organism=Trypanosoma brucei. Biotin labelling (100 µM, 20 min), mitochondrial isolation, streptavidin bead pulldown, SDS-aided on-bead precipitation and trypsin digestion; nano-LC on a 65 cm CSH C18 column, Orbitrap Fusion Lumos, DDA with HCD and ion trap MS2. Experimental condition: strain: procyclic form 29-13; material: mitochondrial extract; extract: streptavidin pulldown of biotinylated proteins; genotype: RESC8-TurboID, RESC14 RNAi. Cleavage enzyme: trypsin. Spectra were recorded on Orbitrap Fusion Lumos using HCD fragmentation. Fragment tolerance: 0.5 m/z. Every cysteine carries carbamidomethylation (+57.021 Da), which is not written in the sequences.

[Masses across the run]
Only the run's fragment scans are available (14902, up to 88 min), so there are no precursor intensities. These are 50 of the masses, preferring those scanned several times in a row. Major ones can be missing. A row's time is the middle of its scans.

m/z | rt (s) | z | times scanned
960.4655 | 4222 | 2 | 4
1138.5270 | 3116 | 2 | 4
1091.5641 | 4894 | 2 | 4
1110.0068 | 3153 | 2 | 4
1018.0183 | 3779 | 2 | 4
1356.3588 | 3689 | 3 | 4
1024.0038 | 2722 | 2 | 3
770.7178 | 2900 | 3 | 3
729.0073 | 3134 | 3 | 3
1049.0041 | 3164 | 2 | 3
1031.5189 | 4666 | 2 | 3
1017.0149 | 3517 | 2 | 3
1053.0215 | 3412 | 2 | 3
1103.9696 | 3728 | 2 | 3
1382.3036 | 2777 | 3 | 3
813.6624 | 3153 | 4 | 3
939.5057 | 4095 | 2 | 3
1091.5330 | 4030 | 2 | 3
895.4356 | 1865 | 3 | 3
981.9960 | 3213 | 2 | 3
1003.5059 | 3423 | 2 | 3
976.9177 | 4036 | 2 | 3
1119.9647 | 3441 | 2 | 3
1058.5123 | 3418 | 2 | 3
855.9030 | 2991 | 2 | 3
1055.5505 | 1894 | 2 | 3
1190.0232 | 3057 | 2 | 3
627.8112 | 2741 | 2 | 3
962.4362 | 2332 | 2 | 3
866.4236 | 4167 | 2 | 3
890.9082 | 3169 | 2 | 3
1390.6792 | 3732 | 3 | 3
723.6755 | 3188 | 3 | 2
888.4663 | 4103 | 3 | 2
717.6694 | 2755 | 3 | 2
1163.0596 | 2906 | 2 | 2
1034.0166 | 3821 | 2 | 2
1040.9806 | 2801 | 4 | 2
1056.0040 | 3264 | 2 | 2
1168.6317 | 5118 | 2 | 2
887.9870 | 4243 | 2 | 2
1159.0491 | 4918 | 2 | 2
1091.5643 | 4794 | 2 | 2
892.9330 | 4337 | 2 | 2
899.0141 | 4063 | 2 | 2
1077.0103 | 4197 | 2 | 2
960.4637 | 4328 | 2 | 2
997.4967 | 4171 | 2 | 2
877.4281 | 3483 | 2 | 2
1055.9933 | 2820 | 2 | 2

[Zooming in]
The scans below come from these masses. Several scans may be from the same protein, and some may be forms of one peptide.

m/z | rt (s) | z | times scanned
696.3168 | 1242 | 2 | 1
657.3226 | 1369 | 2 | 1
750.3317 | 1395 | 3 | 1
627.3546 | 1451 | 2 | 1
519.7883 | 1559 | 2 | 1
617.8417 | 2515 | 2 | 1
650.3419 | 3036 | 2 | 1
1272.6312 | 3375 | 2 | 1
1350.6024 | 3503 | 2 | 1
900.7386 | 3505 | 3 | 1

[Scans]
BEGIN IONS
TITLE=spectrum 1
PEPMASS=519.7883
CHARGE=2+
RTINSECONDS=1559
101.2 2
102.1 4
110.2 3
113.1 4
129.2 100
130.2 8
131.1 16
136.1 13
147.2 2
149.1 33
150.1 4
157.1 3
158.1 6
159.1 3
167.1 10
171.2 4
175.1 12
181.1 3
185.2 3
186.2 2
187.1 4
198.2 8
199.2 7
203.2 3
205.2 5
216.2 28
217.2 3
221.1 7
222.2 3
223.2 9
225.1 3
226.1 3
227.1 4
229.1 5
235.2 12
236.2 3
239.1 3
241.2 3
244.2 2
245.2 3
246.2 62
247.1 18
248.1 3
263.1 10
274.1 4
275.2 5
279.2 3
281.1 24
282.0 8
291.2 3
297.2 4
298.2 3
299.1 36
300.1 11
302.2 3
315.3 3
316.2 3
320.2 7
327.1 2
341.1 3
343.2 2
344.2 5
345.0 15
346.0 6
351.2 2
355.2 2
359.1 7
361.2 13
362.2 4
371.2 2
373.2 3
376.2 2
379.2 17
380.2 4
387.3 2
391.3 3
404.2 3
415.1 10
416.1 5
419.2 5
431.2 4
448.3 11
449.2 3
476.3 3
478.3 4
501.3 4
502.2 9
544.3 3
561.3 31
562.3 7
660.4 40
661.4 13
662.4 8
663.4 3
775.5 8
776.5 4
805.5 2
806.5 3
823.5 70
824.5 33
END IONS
Proposed sequence: SKYVLSDAR, 0.90
Interpreted peaks: 823.5 = y7, 246.2 = y2, 660.4 = y6, 824.5 = y7 13C, 561.3 = y5, 216.2 = b2, 379.2 = b3, 136.1 = Y immonium, 361.2 = y3 or b3-18, 175.1 = y1, 448.3 = y4, 775.5 = b7-18, 198.2 = b2-18, 562.3 = y5 13C, 158.1 = y1-17, 344.2 = y3-17, 229.1 = y2-17, 478.3 = b4, 431.2 = y4-17, 380.2 = b3 13C, 544.3 = y5-17, 449.2 = y4 13C, 806.5 = y7-17, 351.2 = a3, 805.5 = y7-18, 343.2 = y3-18

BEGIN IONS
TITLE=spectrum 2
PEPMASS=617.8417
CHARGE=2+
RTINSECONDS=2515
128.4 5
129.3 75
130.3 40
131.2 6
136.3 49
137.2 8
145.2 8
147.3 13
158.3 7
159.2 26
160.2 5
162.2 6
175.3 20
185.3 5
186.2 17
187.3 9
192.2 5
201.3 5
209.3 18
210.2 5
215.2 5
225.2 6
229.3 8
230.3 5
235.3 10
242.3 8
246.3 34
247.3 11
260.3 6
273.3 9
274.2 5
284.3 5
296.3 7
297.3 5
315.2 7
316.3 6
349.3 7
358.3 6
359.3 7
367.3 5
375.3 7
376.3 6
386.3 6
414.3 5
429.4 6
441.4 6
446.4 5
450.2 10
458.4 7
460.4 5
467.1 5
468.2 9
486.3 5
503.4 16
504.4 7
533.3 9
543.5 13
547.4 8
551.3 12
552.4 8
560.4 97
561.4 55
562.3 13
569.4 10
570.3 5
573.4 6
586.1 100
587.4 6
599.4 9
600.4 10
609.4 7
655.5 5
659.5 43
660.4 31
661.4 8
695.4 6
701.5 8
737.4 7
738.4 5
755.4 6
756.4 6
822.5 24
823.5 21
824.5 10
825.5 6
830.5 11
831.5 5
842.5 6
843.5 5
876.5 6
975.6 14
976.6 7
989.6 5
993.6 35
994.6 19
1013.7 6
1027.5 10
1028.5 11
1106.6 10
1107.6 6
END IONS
Proposed sequence: KMDEALSTLVK, 0.90
Interpreted peaks: 129.3 = y1-18, 246.3 = y2, 975.6 = y9, 147.3 = y1, 1106.6 = y10, 242.3 = b2-18, 229.3 = y2-17, 976.6 = y9 13C, 375.3 = b3, 359.3 = y3, 260.3 = b2, 1107.6 = y10 13C, 358.3 = b3-17, 876.5 = b8, 989.6 = b9, 460.4 = y4, 486.3 = b4-18

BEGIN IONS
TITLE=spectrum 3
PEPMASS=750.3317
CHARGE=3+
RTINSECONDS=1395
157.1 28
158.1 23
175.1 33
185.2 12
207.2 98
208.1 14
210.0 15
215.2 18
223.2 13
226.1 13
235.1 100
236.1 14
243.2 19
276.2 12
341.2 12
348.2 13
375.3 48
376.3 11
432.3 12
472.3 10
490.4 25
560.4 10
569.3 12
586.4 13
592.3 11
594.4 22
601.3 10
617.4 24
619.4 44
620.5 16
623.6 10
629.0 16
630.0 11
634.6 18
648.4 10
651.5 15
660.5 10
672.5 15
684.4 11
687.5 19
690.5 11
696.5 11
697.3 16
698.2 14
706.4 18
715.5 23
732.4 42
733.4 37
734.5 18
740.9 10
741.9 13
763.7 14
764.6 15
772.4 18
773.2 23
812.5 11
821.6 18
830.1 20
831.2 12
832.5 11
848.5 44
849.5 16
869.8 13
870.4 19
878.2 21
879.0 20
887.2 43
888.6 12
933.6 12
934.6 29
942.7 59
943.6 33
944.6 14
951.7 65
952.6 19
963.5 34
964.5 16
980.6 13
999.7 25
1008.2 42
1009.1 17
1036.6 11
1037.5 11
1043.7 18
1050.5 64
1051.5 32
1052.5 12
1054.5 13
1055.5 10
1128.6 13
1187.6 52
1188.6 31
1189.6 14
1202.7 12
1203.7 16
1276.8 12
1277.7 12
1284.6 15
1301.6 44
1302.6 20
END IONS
Proposed sequence: YAIENDNKNHSDNDEDVTR, 0.99
Interpreted peaks: 235.1 = b2, 207.2 = a2, 951.7 = y16(2+), 1050.5 = y9, 1187.6 = y10, 375.3 = y3, 848.5 = y7, 619.4 = y5, 1301.6 = y11, 887.2 = y15(2+), 1008.2 = y17(2+), 963.5 = y8, 175.1 = y1, 1051.5 = y9 13C, 1188.6 = y10 13C, 490.4 = y4, 715.5 = y12(2+), 594.4 = y10(2+), 1302.6 = y11 13C, 830.1 = y14(2+), 734.5 = y6, 1043.7 = y18(2+), 706.4 = b6 or y12-18(2+), 772.4 = y13(2+), 620.5 = y5 13C, 964.5 = y8 13C, 849.5 = y7 13C, 651.5 = y11(2+), 348.2 = b3, 276.2 = y2, 376.3 = y3 13C, 472.3 = y4-18

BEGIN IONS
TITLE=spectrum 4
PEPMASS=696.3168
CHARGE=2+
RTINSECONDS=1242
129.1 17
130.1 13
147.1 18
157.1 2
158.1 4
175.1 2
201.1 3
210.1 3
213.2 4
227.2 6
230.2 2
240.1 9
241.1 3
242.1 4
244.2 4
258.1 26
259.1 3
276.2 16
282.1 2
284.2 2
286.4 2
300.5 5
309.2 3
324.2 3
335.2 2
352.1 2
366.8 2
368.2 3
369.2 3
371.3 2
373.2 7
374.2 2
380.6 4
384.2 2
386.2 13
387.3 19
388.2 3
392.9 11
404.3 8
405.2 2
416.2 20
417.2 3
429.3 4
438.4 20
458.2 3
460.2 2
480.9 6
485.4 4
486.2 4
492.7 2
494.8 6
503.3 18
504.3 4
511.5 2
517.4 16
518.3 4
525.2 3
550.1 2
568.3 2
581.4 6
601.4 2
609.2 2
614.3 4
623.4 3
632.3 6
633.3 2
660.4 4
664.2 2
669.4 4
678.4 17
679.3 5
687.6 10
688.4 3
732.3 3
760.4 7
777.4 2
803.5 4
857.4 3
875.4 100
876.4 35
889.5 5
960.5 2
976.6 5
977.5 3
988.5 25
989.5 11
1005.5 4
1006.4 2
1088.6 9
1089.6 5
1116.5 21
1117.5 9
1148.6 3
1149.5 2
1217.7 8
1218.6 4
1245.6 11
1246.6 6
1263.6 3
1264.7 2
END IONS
Proposed sequence: SRGDSPCDIQEK, 0.99
Interpreted peaks: 875.4 = b8, 876.4 = b8 13C, 258.1 = y2-18, 988.5 = b9, 1116.5 = b10, 416.2 = b4, 438.4 = b8(2+), 387.3 = y3-17, 503.3 = b5, 147.1 = y1, 129.1 = y1-18, 276.2 = y2, 517.4 = y4, 386.2 = y3-18, 1245.6 = b11, 989.5 = b9 13C, 687.6 = prec-18(2+), 1088.6 = a10, 1117.5 = b10 13C, 404.3 = y3, 760.4 = b7, 632.3 = y5, 1246.6 = b11 13C, 227.2 = b2-17, 976.6 = y8, 889.5 = y7, 518.3 = y4 13C, 504.3 = b5 13C, 244.2 = b2, 614.3 = y5-18, 486.2 = b5-17, 977.5 = y8 13C, 417.2 = b4 13C, 1148.6 = y10, 857.4 = b8-18, 284.2 = b3-17, 633.3 = y5 13C, 960.5 = a9, 1149.5 = y10 13C, 405.2 = y3 13C

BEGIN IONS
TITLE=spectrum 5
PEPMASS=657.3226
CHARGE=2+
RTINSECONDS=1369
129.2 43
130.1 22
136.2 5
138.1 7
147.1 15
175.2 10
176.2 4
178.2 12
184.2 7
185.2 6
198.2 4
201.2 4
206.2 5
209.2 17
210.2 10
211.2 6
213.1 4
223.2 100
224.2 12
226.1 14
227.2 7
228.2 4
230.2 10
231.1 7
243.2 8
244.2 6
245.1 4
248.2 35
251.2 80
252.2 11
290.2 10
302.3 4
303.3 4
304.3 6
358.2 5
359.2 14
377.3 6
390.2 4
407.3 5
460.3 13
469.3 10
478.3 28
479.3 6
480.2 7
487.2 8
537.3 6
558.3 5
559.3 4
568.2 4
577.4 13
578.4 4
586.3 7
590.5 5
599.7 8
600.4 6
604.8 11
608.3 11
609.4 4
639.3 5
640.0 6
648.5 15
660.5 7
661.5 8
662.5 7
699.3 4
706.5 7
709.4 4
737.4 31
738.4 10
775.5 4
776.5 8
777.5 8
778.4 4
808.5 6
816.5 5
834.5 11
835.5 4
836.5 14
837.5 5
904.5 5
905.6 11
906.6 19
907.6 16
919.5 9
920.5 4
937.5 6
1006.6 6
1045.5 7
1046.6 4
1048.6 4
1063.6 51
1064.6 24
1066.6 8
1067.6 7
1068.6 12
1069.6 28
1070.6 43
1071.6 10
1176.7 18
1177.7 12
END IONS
Proposed sequence: HLGGDGAEVTETK, 0.99
Interpreted peaks: 223.2 = a2, 251.2 = b2, 1063.6 = y11, 129.2 = y1-18, 248.2 = y2, 737.4 = b8, 478.3 = y4, 1064.6 = y11 13C, 1176.7 = y12, 648.5 = prec-18(2+), 147.1 = y1, 359.2 = y3-18, 836.5 = b9, 577.4 = y5, 460.3 = y4-18, 1177.7 = y12 13C, 608.3 = b7, 834.5 = y8, 469.3 = b10(2+), 738.4 = b8 13C, 230.2 = y2-18, 290.2 = b3-18, 919.5 = b10-18, 777.5 = y7, 1066.6 = b11, 480.2 = b5, 1045.5 = y11-18, 706.5 = y6, 479.3 = y4 13C, 377.3 = y3, 1006.6 = y10, 937.5 = b10, 808.5 = a9, 537.3 = b6, 837.5 = b9 13C, 816.5 = y8-18, 709.4 = a8, 778.4 = y7 13C, 1048.6 = b11-18, 609.4 = b7 13C, 920.5 = b10-18 13C, 835.5 = y8 13C, 578.4 = y5 13C

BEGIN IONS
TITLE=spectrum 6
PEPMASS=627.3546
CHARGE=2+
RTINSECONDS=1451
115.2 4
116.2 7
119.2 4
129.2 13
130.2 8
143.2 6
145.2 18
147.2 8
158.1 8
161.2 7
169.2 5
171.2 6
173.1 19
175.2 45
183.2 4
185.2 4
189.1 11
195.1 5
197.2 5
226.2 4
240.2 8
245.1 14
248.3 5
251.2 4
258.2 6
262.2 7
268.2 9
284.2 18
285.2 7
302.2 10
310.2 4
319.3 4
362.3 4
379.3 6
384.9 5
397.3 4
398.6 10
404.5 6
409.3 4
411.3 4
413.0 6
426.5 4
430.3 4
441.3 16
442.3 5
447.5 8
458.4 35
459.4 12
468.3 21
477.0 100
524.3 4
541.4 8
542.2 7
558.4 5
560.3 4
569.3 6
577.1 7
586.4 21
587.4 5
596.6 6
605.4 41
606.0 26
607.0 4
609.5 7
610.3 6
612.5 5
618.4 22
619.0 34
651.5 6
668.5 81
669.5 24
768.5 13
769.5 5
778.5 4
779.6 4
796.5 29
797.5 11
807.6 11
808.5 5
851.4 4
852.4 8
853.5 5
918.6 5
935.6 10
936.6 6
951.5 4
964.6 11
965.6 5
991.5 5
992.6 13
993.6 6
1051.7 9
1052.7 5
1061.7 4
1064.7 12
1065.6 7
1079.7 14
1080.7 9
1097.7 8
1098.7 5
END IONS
Proposed sequence: TAEQRPIPVSR, 0.99
Interpreted peaks: 477.0 = y8(2+), 668.5 = y6, 175.2 = y1, 458.4 = y4, 796.5 = b7, 669.5 = y6 13C, 618.4 = prec-18(2+), 586.4 = b5, 173.1 = b2, 284.2 = b3-18, 145.2 = a2, 441.3 = y4-17, 1079.7 = b10, 245.1 = y2-17, 768.5 = a7, 992.6 = b9, 459.4 = y4 13C, 1064.7 = y9-17, 807.6 = y7-17, 964.6 = a9, 797.5 = b7 13C, 302.2 = b3, 935.6 = y8-17, 1051.7 = a10, 1080.7 = b10 13C, 158.1 = y1-17, 262.2 = y2, 1065.6 = y9-17 13C, 569.3 = b5-17, 993.6 = b9 13C, 936.6 = y8-17 13C, 651.5 = y6-17, 442.3 = y4-17 13C, 587.4 = b5 13C, 808.5 = y7-17 13C, 558.4 = a5, 1061.7 = b10-18, 430.3 = b4, 779.6 = b7-17, 778.5 = b7-18

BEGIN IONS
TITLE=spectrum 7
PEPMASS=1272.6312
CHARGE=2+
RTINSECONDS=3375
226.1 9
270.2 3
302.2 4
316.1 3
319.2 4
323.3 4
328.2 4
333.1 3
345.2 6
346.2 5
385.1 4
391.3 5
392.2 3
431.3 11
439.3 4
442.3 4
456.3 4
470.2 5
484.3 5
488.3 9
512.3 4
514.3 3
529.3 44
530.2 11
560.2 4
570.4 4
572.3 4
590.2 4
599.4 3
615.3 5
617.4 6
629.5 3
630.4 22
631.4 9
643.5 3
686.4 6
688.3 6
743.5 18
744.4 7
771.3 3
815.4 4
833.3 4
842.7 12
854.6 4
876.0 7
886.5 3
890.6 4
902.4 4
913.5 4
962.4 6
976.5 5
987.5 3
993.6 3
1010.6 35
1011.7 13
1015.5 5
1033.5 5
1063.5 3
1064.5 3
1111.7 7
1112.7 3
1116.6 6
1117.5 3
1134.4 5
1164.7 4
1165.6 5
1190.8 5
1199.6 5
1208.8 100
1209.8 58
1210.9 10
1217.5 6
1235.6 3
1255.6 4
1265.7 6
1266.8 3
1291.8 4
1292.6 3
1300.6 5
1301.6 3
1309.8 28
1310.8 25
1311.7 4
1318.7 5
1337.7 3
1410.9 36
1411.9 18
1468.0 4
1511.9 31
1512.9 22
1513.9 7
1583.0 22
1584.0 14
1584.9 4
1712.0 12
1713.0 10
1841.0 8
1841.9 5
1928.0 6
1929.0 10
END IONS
Proposed sequence: GPAFDESEEATTTPTPAVLTPLSGR, 0.99
Interpreted peaks: 1208.8 = y12, 1209.8 = y12 13C, 529.3 = y5, 1410.9 = y14, 1010.6 = y10, 1511.9 = y15, 1309.8 = y13, 1310.8 = y13 13C, 630.4 = y6, 1512.9 = y15 13C, 1583.0 = y16, 1411.9 = y14 13C, 743.5 = y7, 1584.0 = y16 13C, 1011.7 = y10 13C, 842.7 = y8, 1712.0 = y17, 530.2 = y5 13C, 1713.0 = y17 13C, 488.3 = b5, 226.1 = b3, 631.4 = y6 13C, 1841.0 = y18, 1111.7 = y11, 744.4 = y7 13C, 1217.5 = b12-18, 962.4 = b9, 1928.0 = y19, 1116.6 = b11-18, 617.4 = b6, 686.4 = b7-18, 1134.4 = b11, 470.2 = b5-18, 1015.5 = b10-18, 1033.5 = b10, 1190.8 = y12-18, 1841.9 = y18 13C, 1318.7 = b13-18, 319.2 = y3, 913.5 = y9, 833.3 = b8, 302.2 = y3-17, 512.3 = y5-17, 815.4 = b8-18, 1291.8 = y13-18, 1292.6 = y13-18 13C, 1235.6 = b12, 599.4 = b6-18, 993.6 = y10-17, 1112.7 = y11 13C

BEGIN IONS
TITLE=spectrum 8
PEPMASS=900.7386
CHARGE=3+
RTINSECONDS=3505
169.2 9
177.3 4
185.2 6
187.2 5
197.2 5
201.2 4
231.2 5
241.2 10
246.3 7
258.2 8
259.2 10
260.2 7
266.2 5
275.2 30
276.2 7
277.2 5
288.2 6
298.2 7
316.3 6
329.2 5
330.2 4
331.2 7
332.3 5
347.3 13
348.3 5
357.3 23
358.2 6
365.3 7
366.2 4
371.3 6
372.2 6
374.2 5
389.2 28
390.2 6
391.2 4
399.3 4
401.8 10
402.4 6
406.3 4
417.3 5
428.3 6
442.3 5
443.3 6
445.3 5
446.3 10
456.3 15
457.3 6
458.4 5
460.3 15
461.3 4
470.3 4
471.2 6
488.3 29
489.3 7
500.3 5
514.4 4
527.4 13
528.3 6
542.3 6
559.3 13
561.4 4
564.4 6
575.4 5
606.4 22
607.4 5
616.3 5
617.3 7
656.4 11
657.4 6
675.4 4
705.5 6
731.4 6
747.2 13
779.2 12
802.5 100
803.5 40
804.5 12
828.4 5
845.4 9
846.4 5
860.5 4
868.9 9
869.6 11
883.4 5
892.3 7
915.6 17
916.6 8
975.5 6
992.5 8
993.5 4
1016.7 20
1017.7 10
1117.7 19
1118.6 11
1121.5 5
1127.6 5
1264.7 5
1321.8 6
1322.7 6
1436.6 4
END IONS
Proposed sequence: NCNVAGDNFEEEGFTTLPVCVAEK, 0.99
Interpreted peaks: 802.5 = y7, 803.5 = y7 13C, 275.2 = b2, 488.3 = b4, 389.2 = b3, 606.4 = y5, 1016.7 = y9, 1117.7 = y10, 915.6 = y8, 460.3 = a4, 559.3 = b5, 347.3 = y3, 1118.6 = y10 13C, 446.3 = y4, 1017.7 = y9 13C, 259.2 = y2-17, 401.8 = y7(2+), 845.4 = b8, 916.6 = y8 13C, 992.5 = b9, 489.3 = b4 13C, 371.3 = b3-18, 705.5 = y6, 428.3 = y4-18, 1321.8 = y12, 471.2 = b4-17, 731.4 = b7, 975.5 = b9-17, 542.3 = b5-17, 1322.7 = y12 13C, 390.2 = b3 13C, 607.4 = y5 13C, 616.3 = b6, 1121.5 = b10, 1264.7 = y11, 828.4 = b8-17, 846.4 = b8 13C, 1436.6 = b13, 470.3 = b4-18, 993.5 = b9 13C

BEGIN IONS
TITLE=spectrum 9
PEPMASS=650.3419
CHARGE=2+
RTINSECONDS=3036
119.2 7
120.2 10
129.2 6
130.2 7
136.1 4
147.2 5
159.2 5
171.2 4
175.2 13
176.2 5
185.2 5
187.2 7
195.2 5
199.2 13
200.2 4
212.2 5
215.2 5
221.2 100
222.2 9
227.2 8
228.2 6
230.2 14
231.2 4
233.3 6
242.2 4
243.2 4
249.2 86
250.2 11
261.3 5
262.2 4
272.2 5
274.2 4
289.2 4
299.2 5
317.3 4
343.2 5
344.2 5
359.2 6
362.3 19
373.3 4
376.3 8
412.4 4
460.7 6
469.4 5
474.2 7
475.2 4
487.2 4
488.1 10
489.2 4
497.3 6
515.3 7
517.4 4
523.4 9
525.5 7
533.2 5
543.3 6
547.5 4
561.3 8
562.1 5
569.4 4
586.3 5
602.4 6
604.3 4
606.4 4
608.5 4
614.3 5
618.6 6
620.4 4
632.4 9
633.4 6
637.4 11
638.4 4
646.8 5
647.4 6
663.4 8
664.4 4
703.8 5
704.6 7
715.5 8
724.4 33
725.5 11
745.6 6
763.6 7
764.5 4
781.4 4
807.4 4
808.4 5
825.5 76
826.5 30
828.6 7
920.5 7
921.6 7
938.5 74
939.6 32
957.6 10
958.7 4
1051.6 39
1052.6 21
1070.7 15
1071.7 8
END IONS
Proposed sequence: TFILTSNFSNR, 0.99
Interpreted peaks: 221.2 = a2, 249.2 = b2, 825.5 = y7, 938.5 = y8, 1051.6 = y9, 724.4 = y6, 939.6 = y8 13C, 826.5 = y7 13C, 1052.6 = y9 13C, 362.3 = b3, 175.2 = y1, 637.4 = y5, 725.5 = y6 13C, 120.2 = F immonium, 523.4 = y4, 376.3 = y3, 663.4 = b6, 920.5 = y8-18, 359.2 = y3-17, 808.4 = y7-17, 272.2 = y2-17, 344.2 = b3-18, 664.4 = b6 13C, 638.4 = y5 13C, 807.4 = y7-18, 620.4 = y5-17, 289.2 = y2

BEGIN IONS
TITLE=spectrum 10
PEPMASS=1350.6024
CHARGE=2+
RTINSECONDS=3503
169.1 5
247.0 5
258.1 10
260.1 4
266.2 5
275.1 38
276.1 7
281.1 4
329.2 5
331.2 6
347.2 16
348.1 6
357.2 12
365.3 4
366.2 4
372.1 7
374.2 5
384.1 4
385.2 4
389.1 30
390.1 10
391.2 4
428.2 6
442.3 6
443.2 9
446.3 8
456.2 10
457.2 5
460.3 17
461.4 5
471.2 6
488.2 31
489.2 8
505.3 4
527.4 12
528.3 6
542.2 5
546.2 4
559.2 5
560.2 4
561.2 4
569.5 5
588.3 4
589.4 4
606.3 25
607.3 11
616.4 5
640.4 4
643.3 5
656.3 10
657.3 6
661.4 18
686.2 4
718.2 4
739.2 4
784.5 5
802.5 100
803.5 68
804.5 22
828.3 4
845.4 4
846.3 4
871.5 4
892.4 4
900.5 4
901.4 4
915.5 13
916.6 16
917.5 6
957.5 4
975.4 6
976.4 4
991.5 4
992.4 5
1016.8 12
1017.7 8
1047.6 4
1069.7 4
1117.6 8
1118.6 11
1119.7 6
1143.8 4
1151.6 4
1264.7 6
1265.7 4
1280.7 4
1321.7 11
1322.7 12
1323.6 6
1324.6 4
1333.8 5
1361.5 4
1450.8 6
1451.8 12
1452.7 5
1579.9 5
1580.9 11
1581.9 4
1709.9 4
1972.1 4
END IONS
The same neutral mass as scan 8, at another charge and at about the same time. Shared peaks include that scan's y4, y5, y7, y8, y9, y10, y11 and y12.
Proposed sequence: NCNVAGDNFEEEGFTTLPVCVAEK, 0.99
Interpreted peaks: 802.5 = y7, 275.1 = b2, 488.2 = b4, 389.1 = b3, 606.3 = y5, 661.4 = y12(2+), 460.3 = a4, 347.2 = y3, 915.5 = y8, 1016.8 = y9, 607.3 = y5 13C, 1321.7 = y12, 258.1 = b2-17, 390.1 = b3 13C, 446.3 = y4, 1017.7 = y9 13C, 1117.6 = y10, 489.2 = b4 13C, 372.1 = b3-17, 471.2 = b4-17, 428.2 = y4-18, 975.4 = b9-17, 1450.8 = y13, 1264.7 = y11, 1579.9 = y14, 542.2 = b5-17, 329.2 = y3-18, 992.4 = b9, 559.2 = b5, 784.5 = y7-18, 828.3 = b8-17, 1265.7 = y11 13C, 976.4 = b9-17 13C, 1361.5 = b12-18, 845.4 = b8

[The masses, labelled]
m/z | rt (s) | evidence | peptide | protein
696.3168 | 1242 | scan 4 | SRGDSPCDIQEK | Uncharacterized protein (Q389K6)
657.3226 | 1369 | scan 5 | HLGGDGAEVTETK | RanBP2-type domain-containing protein (Q38B22)
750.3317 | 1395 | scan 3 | YAIENDNKNHSDNDEDVTR | Uncharacterized protein (Q389K6)
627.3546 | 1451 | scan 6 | TAEQRPIPVSR | Uncharacterized protein (Q389K6)
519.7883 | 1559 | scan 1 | SKYVLSDAR | Uncharacterized protein (Q389K6)
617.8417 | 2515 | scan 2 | KMDEALSTLVK | Uncharacterized protein (Q389K6)
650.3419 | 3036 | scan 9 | TFILTSNFSNR | Uncharacterized protein (Q389K6)
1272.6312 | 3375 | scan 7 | GPAFDESEEATTTPTPAVLTPLSGR | Uncharacterized protein (Q389K6)
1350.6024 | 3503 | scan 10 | NCNVAGDNFEEEGFTTLPVCVAEK | Uncharacterized protein (Q389K6)
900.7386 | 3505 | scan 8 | NCNVAGDNFEEEGFTTLPVCVAEK | Uncharacterized protein (Q389K6)

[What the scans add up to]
- Scans 1, 2, 3, 4, 6, 7, 8, 9 and 10: 8 peptides of Uncharacterized protein (Tb10.26.0630, Q389K6). These scans cover residues 84-92, 142-171, 476-486, 748-771, 818-828, 1084-1095 and 1320-1344 of its 1386 residues.